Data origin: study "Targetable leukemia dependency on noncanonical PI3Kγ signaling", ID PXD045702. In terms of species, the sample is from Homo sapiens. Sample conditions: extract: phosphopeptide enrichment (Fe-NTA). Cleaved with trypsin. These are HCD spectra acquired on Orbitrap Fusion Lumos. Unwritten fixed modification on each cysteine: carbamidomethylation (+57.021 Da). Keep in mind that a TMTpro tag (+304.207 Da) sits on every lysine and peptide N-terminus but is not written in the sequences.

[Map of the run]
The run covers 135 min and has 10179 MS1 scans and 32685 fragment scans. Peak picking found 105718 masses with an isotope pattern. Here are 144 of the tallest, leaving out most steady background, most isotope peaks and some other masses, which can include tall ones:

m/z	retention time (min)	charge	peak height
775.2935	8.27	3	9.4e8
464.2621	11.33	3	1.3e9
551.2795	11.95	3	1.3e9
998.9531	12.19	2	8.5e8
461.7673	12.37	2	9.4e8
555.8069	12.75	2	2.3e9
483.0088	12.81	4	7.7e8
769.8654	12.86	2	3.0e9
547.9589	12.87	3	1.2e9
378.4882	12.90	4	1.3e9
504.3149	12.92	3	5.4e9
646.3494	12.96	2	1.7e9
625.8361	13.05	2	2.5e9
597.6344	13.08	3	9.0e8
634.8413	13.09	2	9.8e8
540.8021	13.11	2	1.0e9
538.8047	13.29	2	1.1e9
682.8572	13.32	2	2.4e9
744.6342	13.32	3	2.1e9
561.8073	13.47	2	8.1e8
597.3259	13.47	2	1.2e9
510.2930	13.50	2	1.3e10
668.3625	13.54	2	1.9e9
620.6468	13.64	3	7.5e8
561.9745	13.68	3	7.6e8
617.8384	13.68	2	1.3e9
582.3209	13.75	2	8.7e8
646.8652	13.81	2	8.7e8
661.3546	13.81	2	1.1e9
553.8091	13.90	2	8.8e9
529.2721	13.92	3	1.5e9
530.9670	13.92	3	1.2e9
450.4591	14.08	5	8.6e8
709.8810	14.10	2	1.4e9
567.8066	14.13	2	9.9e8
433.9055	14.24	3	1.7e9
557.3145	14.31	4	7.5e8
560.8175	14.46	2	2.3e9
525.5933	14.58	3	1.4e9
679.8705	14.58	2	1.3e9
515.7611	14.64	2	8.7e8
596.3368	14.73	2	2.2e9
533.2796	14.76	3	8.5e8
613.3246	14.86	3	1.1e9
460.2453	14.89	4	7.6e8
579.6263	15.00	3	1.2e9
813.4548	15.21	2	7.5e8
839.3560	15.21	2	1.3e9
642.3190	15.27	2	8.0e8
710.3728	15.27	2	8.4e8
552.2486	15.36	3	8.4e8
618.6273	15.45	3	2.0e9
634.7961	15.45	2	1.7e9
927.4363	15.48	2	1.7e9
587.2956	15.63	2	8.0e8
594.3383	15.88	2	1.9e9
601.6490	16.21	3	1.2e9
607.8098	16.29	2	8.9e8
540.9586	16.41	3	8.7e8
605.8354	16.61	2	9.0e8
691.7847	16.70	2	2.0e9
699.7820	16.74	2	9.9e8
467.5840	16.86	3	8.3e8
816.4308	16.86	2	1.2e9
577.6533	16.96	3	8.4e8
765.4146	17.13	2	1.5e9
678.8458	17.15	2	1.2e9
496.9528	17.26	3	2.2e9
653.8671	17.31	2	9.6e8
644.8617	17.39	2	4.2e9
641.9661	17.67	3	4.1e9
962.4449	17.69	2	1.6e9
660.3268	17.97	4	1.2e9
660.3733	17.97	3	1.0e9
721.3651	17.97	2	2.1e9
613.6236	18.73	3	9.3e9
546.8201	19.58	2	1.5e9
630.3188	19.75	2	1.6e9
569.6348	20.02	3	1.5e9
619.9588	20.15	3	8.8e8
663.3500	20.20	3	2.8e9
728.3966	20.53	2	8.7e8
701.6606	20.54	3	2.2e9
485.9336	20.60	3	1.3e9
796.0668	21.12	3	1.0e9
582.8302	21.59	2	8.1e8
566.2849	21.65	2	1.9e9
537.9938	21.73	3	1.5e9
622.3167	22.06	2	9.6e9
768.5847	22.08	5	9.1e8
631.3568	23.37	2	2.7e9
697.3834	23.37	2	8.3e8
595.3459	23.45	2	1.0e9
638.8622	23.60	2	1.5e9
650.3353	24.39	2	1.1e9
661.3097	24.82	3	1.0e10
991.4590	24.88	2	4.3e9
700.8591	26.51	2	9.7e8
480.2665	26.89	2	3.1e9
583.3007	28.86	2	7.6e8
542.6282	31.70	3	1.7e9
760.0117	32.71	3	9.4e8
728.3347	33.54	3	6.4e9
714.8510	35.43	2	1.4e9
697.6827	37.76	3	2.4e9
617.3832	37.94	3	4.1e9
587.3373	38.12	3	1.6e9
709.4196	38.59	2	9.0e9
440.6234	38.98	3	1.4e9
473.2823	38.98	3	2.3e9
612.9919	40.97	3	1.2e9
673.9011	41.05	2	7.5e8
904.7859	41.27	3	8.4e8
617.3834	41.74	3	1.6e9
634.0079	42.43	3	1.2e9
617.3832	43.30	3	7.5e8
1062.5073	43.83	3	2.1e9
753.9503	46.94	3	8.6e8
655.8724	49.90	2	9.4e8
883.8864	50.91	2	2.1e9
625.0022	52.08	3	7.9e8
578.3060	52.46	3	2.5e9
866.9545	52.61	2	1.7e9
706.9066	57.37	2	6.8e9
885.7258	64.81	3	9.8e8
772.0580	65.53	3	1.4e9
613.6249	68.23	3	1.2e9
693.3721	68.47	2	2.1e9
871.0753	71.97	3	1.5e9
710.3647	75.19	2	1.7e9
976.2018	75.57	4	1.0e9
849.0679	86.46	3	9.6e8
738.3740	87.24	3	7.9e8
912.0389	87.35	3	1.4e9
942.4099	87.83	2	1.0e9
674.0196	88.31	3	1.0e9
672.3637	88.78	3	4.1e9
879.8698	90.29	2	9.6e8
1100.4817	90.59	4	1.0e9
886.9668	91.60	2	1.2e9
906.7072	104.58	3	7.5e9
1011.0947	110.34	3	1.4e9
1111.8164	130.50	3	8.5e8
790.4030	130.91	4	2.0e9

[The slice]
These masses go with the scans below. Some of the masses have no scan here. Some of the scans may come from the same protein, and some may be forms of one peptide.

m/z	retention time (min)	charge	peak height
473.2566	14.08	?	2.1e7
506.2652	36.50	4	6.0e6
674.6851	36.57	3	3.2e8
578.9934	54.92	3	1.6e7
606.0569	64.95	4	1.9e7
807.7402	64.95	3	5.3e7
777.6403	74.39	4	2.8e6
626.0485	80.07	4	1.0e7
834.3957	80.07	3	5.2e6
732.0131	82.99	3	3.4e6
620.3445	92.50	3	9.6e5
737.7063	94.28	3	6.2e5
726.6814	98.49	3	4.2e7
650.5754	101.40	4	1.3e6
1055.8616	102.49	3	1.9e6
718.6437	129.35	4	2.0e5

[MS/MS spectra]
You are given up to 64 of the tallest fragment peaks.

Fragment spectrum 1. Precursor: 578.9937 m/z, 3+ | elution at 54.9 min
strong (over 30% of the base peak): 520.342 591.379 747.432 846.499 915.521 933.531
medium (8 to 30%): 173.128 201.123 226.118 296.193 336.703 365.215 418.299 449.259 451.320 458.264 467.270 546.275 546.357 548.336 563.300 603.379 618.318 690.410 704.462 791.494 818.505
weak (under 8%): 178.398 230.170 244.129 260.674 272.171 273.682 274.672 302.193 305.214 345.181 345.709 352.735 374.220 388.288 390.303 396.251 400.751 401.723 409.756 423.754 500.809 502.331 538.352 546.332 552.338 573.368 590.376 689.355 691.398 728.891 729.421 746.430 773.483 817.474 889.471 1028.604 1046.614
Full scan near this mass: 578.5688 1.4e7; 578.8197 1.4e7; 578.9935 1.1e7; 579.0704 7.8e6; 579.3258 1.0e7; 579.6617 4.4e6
Fragment ions: 451.320 = y1 | 618.318 = y2 | 689.355 = y3 | 345.181 = y3²⁺ | 401.723 = y4²⁺ | 889.471 = y5 | 418.299 = b1 | 546.357 = b2 | 603.379 = b3 | 690.410 = b4 | 747.432 = b5 | 846.499 = b6 | 933.531 = b7 | 1046.614 = b8 | 520.342 = y2-H3PO4 | 260.674 = y2-H3PO4²⁺ | 591.379 = y3-H3PO4 | 296.193 = y3-H3PO4²⁺ | 704.462 = y4-H3PO4 | 352.735 = y4-H3PO4²⁺ | 791.494 = y5-H3PO4 | 396.251 = y5-H3PO4²⁺ | 729.421 = b5-H2O | 915.521 = b7-H2O | 1028.604 = b8-H2O | 390.303 = a1 | 818.505 = a6 | 546.332 = parent-H3PO4³⁺ | 173.128 = internal SL-CO | 201.123 = internal SL | 226.118 = internal SGV-H2O | 244.129 = internal SGV | 305.214 = cleaved tag
Candidate sequences:
  LQGSGVSLAS[Phospho]K | 99%
From: Neuroblast differentiation-associated protein AHNAK (AHNAK, Q09666)

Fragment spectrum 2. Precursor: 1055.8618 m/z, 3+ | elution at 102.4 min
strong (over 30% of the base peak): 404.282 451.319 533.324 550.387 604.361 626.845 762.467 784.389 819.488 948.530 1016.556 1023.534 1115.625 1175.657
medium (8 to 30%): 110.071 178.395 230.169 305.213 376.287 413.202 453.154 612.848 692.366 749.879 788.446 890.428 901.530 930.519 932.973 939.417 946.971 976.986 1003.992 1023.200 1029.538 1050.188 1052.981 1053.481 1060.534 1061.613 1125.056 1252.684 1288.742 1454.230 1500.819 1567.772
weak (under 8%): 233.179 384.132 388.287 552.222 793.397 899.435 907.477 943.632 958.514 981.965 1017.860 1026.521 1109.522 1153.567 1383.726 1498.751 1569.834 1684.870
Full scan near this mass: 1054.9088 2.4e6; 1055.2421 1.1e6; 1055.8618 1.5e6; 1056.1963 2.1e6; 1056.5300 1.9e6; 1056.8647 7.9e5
Fragment ions: 451.319 = y1 | 550.387 = y2 | 762.467 = y4 | 819.488 = y5 | 948.530 = y6 | 1061.613 = y7 | 1175.657 = y8 | 1288.742 = y9 | 1500.819 = y11 | 404.282 = b1 | 533.324 = b2 | 604.361 = b3 | 788.446 = b5 | 901.530 = b6 | 1016.556 = b7 | 1115.625 = b8 | 1252.684 = b9 | 626.845 = b9²⁺ | 1383.726 = b10 | 692.366 = b10²⁺ | 1498.751 = b11 | 749.879 = b11²⁺ | 939.417 = b14²⁺ | 1052.981 = b16²⁺ | 1109.522 = b17²⁺ | 930.519 = y6-H2O | 1569.834 = y12-H3PO4 | 1684.870 = y13-H3PO4 | 976.986 = y15-H3PO4²⁺ | 1026.521 = y16-H3PO4²⁺ | 1567.772 = b12-H3PO4 | 784.389 = b12-H3PO4²⁺ | 890.428 = b14-H3PO4²⁺ | 946.971 = b15-H3PO4²⁺ | 1003.992 = b16-H3PO4²⁺ | 1060.534 = b17-H3PO4²⁺ | 1125.056 = b18-H3PO4²⁺ | 1153.567 = b19-H3PO4²⁺ | 376.287 = a1 | 1023.200 = parent-H3PO4³⁺ | 1050.188 = parent-NH3³⁺ | 384.132 = internal HMD | 413.202 = internal PSLD | 110.071 = imm H | 305.213 = cleaved tag | 1023.534 = parent-H3PO4³⁺ M+1 | 1053.481 = b16²⁺ M+1
Candidate sequences:
  VEAPSLDVHMDS[Phospho]PDINIEGPDVK | 99%
From: Neuroblast differentiation-associated protein AHNAK (AHNAK, Q09666)

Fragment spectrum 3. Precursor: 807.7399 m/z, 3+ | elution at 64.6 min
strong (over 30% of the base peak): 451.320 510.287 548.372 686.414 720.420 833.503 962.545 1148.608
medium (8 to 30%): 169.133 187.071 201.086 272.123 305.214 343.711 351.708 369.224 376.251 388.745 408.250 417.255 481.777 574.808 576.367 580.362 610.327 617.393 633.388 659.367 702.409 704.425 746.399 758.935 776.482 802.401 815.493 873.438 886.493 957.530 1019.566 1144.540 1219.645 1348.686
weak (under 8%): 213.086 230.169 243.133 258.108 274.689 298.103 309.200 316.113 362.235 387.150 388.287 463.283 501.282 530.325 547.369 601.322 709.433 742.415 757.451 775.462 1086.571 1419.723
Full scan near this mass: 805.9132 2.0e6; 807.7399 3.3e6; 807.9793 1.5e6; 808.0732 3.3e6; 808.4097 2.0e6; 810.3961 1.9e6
Fragment ions: 451.320 = y1 | 548.372 = y2 | 274.689 = y2²⁺ | 802.401 = y4 | 873.438 = y5 | 376.251 = b1 | 463.283 = b2 | 576.367 = b3 | 633.388 = b4 | 720.420 = b5 | 833.503 = b6 | 962.545 = b7 | 1019.566 = b8 | 1148.608 = b9 | 1219.645 = b10 | 1348.686 = b11 | 1419.723 = b12 | 617.393 = y3-H3PO4 | 309.200 = y3-H3PO4²⁺ | 704.425 = y4-H3PO4 | 775.462 = y5-H3PO4 | 702.409 = b5-H2O | 815.493 = b6-H2O | 187.071 = internal EG | 201.086 = internal EA | 243.133 = internal LE | 258.108 = internal GEA | 272.123 = internal AEA | 298.103 = internal EGE-H2O | 316.113 = internal EGE | 387.150 = internal EGEA | 305.214 = cleaved tag
Candidate sequences:
  ASLGSLEGEAEAEASS[Phospho]PK | 99%
From: Neuroblast differentiation-associated protein AHNAK (AHNAK, Q09666)

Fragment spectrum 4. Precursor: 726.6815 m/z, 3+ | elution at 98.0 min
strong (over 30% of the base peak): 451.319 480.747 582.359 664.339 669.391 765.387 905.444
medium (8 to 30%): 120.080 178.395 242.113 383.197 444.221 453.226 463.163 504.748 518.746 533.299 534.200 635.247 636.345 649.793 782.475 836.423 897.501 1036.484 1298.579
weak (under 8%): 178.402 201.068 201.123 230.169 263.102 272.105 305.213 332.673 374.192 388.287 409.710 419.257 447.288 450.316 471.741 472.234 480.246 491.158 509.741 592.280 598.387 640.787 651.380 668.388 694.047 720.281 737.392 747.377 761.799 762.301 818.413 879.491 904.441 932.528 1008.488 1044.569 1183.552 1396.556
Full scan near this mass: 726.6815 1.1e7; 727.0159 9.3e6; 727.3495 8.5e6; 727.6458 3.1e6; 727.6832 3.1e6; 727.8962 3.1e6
Fragment ions: 451.319 = y1 | 582.359 = y2 | 669.391 = y3 | 782.475 = y4 | 897.501 = y5 | 1044.569 = y6 | 419.257 = b1 | 533.299 = b2 | 664.339 = b3 | 765.387 = b4 | 836.423 = b5 | 1396.556 = b9 | 651.380 = y3-H2O | 879.491 = y5-H2O | 747.377 = b4-H2O | 818.413 = b5-H2O | 905.444 = b6-H3PO4 | 1036.484 = b7-H3PO4 | 1183.552 = b8-H3PO4 | 1298.579 = b9-H3PO4 | 636.345 = a3 | 737.392 = a4 | 201.123 = internal LS | 263.102 = internal FD | 120.080 = imm F | 305.213 = cleaved tag
Candidate sequences:
  NNMTAS[Phospho]MFDLSMK | 99%
From: Rab11 family-interacting protein 1 (RAB11FIP1, Q6WKZ4) (or a close relative)

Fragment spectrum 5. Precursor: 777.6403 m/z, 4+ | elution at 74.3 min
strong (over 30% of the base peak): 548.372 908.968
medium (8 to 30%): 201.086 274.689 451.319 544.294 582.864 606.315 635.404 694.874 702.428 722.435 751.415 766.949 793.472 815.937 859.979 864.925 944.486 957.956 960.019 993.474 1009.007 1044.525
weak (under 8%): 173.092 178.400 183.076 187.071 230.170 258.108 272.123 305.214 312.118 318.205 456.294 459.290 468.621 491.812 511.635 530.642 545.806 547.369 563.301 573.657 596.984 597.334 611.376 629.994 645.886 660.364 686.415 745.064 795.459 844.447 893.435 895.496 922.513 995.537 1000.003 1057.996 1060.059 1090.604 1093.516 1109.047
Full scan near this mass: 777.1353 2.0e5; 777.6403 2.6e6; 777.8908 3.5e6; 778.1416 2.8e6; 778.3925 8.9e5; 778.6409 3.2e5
Against scan 3, this peptide measures about 686.33 Da heavier. The peaks in common include scan 3's y1, y2 and y2²⁺.
Fragment ions: 451.319 = y1 | 548.372 = y2 | 274.689 = y2²⁺ | 635.404 = y3 | 318.205 = y3²⁺ | 722.435 = y4 | 793.472 = y5 | 922.513 = y6 | 456.294 = b3²⁺ | 491.812 = b4²⁺ | 660.364 = b7²⁺ | 864.925 = b10²⁺ | 893.435 = b11²⁺ | 957.956 = b12²⁺ | 993.474 = b13²⁺ | 1057.996 = b14²⁺ | 1093.516 = b15²⁺ | 582.864 = b6-H3PO4²⁺ | 611.376 = b7-H3PO4²⁺ | 694.874 = b8-H3PO4²⁺ | 751.415 = b9-H3PO4²⁺ | 815.937 = b10-H3PO4²⁺ | 844.447 = b11-H3PO4²⁺ | 908.968 = b12-H3PO4²⁺ | 944.486 = b13-H3PO4²⁺ | 1009.007 = b14-H3PO4²⁺ | 1044.525 = b15-H3PO4²⁺ | 1109.047 = b16-H3PO4²⁺ | 173.092 = internal EA-CO | 183.076 = internal EA-H2O | 187.071 = internal EG | 201.086 = internal EA | 258.108 = internal GEA | 272.123 = internal AEA | 305.214 = cleaved tag
Candidate sequences:
  SSKAS[Phospho]LGS[Phospho]LEGEAEAEASSPK | 90%
From: Neuroblast differentiation-associated protein AHNAK (AHNAK, Q09666)

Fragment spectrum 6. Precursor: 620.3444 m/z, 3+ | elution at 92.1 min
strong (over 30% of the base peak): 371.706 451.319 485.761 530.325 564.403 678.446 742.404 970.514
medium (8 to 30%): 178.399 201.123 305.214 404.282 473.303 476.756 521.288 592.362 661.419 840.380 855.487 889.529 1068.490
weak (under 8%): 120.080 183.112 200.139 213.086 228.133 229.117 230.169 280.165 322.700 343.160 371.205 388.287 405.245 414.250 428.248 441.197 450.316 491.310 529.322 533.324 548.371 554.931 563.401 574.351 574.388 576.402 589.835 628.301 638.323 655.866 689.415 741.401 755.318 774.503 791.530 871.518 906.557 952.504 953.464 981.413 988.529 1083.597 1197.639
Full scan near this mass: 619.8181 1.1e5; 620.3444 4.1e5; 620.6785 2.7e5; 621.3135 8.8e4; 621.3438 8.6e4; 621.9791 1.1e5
Fragment ions: 451.319 = y1 | 564.403 = y2 | 678.446 = y3 | 791.530 = y4 | 906.557 = y5 | 404.282 = b1 | 628.301 = b3 | 840.380 = b5 | 953.464 = b6 | 1068.490 = b7 | 661.419 = y3-NH3 | 774.503 = y4-NH3 | 889.529 = y5-NH3 | 473.303 = b2-H3PO4 | 530.325 = b3-H3PO4 | 742.404 = b5-H3PO4 | 855.487 = b6-H3PO4 | 970.514 = b7-H3PO4 | 1083.597 = b8-H3PO4 | 1197.639 = b9-H3PO4 | 200.139 = internal LN-CO | 201.123 = internal DL-CO | 213.086 = internal PD | 228.133 = internal LN | 229.117 = internal DL | 343.160 = internal DLN | 441.197 = internal PDLD | 305.214 = cleaved tag
Candidate sequences:
  VS[Phospho]GPDLDLNLK | 99%
From: Neuroblast differentiation-associated protein AHNAK (AHNAK, Q09666)

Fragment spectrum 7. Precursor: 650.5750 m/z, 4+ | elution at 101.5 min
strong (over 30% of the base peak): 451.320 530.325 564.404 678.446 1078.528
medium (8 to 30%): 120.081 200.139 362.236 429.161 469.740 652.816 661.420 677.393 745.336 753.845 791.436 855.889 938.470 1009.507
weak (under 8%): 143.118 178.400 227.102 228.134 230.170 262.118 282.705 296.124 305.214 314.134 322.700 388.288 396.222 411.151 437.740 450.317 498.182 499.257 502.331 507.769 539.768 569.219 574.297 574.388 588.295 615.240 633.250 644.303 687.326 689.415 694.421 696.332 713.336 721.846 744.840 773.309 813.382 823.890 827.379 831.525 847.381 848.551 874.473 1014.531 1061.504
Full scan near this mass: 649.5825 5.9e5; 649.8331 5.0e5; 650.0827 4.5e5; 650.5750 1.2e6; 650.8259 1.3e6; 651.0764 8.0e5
Fragment ions: 451.320 = y1 | 564.404 = y2 | 282.705 = y2²⁺ | 678.446 = y3 | 848.551 = y5 | 362.236 = b1 | 530.325 = b3 | 677.393 = b4 | 791.436 = b5 | 938.470 = b6 | 1009.507 = b7 | 661.420 = y3-NH3 | 831.525 = y5-NH3 | 874.473 = b6-CH4SO | 1078.528 = b8-H3PO4 | 502.331 = a3 | 200.139 = internal IN-CO | 227.102 = internal PE | 228.134 = internal IN | 262.118 = internal FN | 296.124 = internal PES-H2O | 314.134 = internal PES | 429.161 = internal PESD | 633.250 = internal PESDFG | 120.081 = imm F | 305.214 = cleaved tag
Candidate sequences:
  GPAFNM[Oxidation]AS[Phospho]PESDFGINLK | 99%
From: Neuroblast differentiation-associated protein AHNAK (AHNAK, Q09666)

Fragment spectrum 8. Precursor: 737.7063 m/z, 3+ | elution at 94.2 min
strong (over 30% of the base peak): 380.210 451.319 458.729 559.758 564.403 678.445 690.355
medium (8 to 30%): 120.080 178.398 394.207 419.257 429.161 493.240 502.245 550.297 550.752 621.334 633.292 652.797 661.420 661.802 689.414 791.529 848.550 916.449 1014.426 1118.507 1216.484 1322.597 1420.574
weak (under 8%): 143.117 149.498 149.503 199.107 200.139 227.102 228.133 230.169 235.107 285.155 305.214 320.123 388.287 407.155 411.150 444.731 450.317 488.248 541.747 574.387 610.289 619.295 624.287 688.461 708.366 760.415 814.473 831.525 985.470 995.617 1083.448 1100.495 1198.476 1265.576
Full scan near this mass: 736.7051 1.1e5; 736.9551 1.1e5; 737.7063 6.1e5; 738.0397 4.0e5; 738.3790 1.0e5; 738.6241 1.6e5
Relative to scan 7, the neutral mass is about 388.17 Da lighter. The peaks in common include scan 7's y1, y2, y3 and y5. Moved by the same mass: scan 7's b6 to 550.297 (b2 here), b7 to 621.334 (b3 here).
Fragment ions: 451.319 = y1 | 564.403 = y2 | 678.445 = y3 | 791.529 = y4 | 848.550 = y5 | 995.617 = y6 | 419.257 = b1 | 550.297 = b2 | 621.334 = b3 | 1014.426 = b6 | 1216.484 = b8 | 1420.574 = b10 | 661.420 = y3-NH3 | 831.525 = y5-NH3 | 690.355 = b4-H3PO4 | 916.449 = b6-H3PO4 | 1083.448 = b7-H2O | 1118.507 = b8-H3PO4 | 1198.476 = b8-H2O | 1265.576 = b9-H3PO4 | 1322.597 = b10-H3PO4 | 199.107 = internal PE-CO | 200.139 = internal IN-CO | 227.102 = internal PE | 228.133 = internal IN | 285.155 = internal GIN | 320.123 = internal DFG | 407.155 = internal SDFG | 429.161 = internal PESD | 120.080 = imm F | 305.214 = cleaved tag
Candidate sequences:
  NMAS[Phospho]PESDFGINLK | 99%
From: Neuroblast differentiation-associated protein AHNAK (AHNAK, Q09666)

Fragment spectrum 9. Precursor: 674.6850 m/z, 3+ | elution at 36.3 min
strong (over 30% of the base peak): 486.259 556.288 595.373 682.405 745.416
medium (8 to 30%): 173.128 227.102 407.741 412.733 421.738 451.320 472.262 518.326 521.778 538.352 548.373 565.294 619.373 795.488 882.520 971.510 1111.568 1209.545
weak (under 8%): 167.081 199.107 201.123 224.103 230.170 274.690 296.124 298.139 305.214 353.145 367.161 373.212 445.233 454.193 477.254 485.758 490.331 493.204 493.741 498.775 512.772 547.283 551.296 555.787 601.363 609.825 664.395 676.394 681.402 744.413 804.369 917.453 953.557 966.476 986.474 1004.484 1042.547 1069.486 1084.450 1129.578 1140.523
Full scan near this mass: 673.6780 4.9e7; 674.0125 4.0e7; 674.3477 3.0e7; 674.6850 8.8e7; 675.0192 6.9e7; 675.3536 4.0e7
Fragment ions: 451.320 = y1 | 538.352 = y2 | 595.373 = y3 | 682.405 = y4 | 795.488 = y5 | 882.520 = y6 | 953.557 = y7 | 518.326 = b3 | 619.373 = b4 | 676.394 = b5 | 1069.486 = b8 | 1140.523 = b9 | 664.395 = y4-H2O | 601.363 = b4-H2O | 745.416 = b6-H3PO4 | 971.510 = b8-H3PO4 | 1042.547 = b9-H3PO4 | 1129.578 = b10-H3PO4 | 1209.545 = b10-H2O | 490.331 = a3 | 173.128 = internal VT-CO | 199.107 = internal PE-CO | 201.123 = internal VT | 227.102 = internal PE | 298.139 = internal PEA | 305.214 = cleaved tag
Candidate sequences:
  GGVTGS[Phospho]PEASISGSK | 99%
From: Neuroblast differentiation-associated protein AHNAK (AHNAK, Q09666)

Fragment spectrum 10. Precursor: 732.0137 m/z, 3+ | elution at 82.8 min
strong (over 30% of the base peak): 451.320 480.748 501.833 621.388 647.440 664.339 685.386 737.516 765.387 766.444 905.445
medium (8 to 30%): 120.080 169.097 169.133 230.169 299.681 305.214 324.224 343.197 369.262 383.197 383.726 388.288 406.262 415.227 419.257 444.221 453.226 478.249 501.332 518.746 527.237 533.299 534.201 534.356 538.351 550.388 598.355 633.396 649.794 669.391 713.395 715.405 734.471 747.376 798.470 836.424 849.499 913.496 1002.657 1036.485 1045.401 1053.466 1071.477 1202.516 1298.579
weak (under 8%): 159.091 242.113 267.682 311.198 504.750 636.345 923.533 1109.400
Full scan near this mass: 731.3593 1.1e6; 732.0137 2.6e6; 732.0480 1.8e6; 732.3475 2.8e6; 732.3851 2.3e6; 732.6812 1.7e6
Relative to scan 4, this peptide measures about 16.00 Da heavier. Recurring here: that scan's b1, b2, b3, b4, b5 and y1. Moved by the same mass: scan 4's y2 to 598.355, y3 to 685.386, y4 to 798.470, y5 to 913.496.
Fragment ions: 451.320 = y1 | 598.355 = y2 | 299.681 = y2²⁺ | 685.386 = y3 | 343.197 = y3²⁺ | 798.470 = y4 | 913.496 = y5 | 419.257 = b1 | 533.299 = b2 | 664.339 = b3 | 765.387 = b4 | 836.424 = b5 | 534.356 = y2-CH4SO | 267.682 = y2-CH4SO²⁺ | 621.388 = y3-CH4SO | 311.198 = y3-CH4SO²⁺ | 734.471 = y4-CH4SO | 849.499 = y5-CH4SO | 747.376 = b4-H2O | 905.445 = b6-H3PO4 | 1036.485 = b7-H3PO4 | 1298.579 = b9-H3PO4 | 636.345 = a3 | 120.080 = imm F | 305.214 = cleaved tag
Candidate sequences:
  NNMTAS[Phospho]MFDLSM[Oxidation]K | 99%
From: Rab11 family-interacting protein 1 (RAB11FIP1, Q6WKZ4) (or a close relative)

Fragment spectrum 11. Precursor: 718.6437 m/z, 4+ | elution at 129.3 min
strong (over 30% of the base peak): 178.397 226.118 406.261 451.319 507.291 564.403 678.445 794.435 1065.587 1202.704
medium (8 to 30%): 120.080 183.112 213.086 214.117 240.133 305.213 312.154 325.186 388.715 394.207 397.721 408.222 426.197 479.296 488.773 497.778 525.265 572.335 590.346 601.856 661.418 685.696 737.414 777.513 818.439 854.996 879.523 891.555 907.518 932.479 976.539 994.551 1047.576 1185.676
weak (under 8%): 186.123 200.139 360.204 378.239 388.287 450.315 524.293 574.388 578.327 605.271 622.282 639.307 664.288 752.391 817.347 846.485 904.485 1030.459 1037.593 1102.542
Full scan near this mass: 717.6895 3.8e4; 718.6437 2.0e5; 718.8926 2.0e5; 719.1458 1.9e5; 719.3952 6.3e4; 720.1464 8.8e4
Fragment ions: 451.319 = y1 | 564.403 = y2 | 678.445 = y3 | 777.513 = y4 | 891.555 = y5 | 1202.704 = y8 | 601.856 = y8²⁺ | 406.261 = b1 | 590.346 = b3 | 737.414 = b4 | 794.435 = b5 | 907.518 = b6 | 994.551 = b7 | 1065.587 = b8 | 661.418 = y3-NH3 | 1185.676 = y8-NH3 | 854.996 = y13-H3PO4²⁺ | 572.335 = b3-H2O | 976.539 = b7-H2O | 1047.576 = b8-H2O | 879.523 = a6 | 1037.593 = a8 | 186.123 = internal VN-CO | 213.086 = internal PD | 214.117 = internal VN | 226.118 = internal PQ | 312.154 = internal PDV | 325.186 = internal PQV | 426.197 = internal PDVN | 525.265 = internal PDVNV | 605.271 = internal PQVS[Phospho]I | 639.307 = internal PDVNVN | 120.080 = imm F | 305.213 = cleaved tag
Candidate sequences:
  TPSFGISAPQVS[Phospho]IPDVNVNLK | 99%
From: Neuroblast differentiation-associated protein AHNAK (AHNAK, Q09666)

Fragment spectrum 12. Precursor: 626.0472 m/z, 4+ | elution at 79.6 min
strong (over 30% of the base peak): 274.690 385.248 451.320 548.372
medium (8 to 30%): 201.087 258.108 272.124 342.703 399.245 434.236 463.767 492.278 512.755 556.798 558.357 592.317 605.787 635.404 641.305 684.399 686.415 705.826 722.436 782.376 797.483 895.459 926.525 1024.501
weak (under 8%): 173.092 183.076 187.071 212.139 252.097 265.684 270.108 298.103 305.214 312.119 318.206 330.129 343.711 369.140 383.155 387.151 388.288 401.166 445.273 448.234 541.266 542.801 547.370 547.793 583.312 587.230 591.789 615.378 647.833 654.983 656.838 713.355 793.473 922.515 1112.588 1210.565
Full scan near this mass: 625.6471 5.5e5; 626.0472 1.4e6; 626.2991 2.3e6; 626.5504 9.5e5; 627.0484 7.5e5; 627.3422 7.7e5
Relative to scan 3, this peptide measures about 79.96 Da heavier. Shared peaks include that scan's y1, y2 and y2²⁺. Moved by the same mass: scan 3's b4 to 713.355.
Fragment ions: 451.320 = y1 | 548.372 = y2 | 274.690 = y2²⁺ | 635.404 = y3 | 318.206 = y3²⁺ | 722.436 = y4 | 793.473 = y5 | 922.515 = y6 | 713.355 = b4 | 445.273 = b2-H3PO4 | 558.357 = b3-H3PO4 | 615.378 = b4-H3PO4 | 782.376 = b5-H3PO4 | 895.459 = b6-H3PO4 | 1024.501 = b7-H3PO4 | 1210.565 = b9-H3PO4 | 173.092 = internal EA-CO | 183.076 = internal EA-H2O | 187.071 = internal EG | 201.087 = internal EA | 258.108 = internal GEA | 272.124 = internal AEA | 312.119 = internal EAE-H2O | 330.129 = internal EAE | 387.151 = internal EGEA | 401.166 = internal EAEA | 305.214 = cleaved tag
Candidate sequences:
  AS[Phospho]LGS[Phospho]LEGEAEAEASSPK | 99%
From: Neuroblast differentiation-associated protein AHNAK (AHNAK, Q09666)

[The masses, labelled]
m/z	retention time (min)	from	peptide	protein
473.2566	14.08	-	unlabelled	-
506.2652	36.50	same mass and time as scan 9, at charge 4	GGVTGS[Phospho]PEASISGSK	AHNAK
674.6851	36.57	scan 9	GGVTGS[Phospho]PEASISGSK	AHNAK
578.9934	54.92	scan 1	LQGSGVSLAS[Phospho]K	AHNAK
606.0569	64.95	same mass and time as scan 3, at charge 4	ASLGSLEGEAEAEASS[Phospho]PK	AHNAK
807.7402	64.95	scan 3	ASLGSLEGEAEAEASS[Phospho]PK	AHNAK
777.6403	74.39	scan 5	SSKAS[Phospho]LGS[Phospho]LEGEAEAEASSPK	AHNAK
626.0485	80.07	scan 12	AS[Phospho]LGS[Phospho]LEGEAEAEASSPK	AHNAK
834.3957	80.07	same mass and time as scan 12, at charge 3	AS[Phospho]LGS[Phospho]LEGEAEAEASSPK	AHNAK
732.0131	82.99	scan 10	NNMTAS[Phospho]MFDLSM[Oxidation]K	RAB11FIP1 (or a close relative)
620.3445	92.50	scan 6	VS[Phospho]GPDLDLNLK	AHNAK
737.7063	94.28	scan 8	NMAS[Phospho]PESDFGINLK	AHNAK
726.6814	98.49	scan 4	NNMTAS[Phospho]MFDLSMK	RAB11FIP1 (or a close relative)
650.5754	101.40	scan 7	GPAFNM[Oxidation]AS[Phospho]PESDFGINLK	AHNAK
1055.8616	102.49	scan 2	VEAPSLDVHMDS[Phospho]PDINIEGPDVK	AHNAK
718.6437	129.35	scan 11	TPSFGISAPQVS[Phospho]IPDVNVNLK	AHNAK

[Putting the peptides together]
- Scans 1, 2, 3, 5, 6, 7, 8, 9, 11 and 12: 9 peptides of Neuroblast differentiation-associated protein AHNAK (AHNAK, Q09666). These scans cover residues 4949-4971, 5184-5204, 5297-5307, 5545-5562, 5726-5740, 5745-5765 and 5848-5858 of its 5890 residues.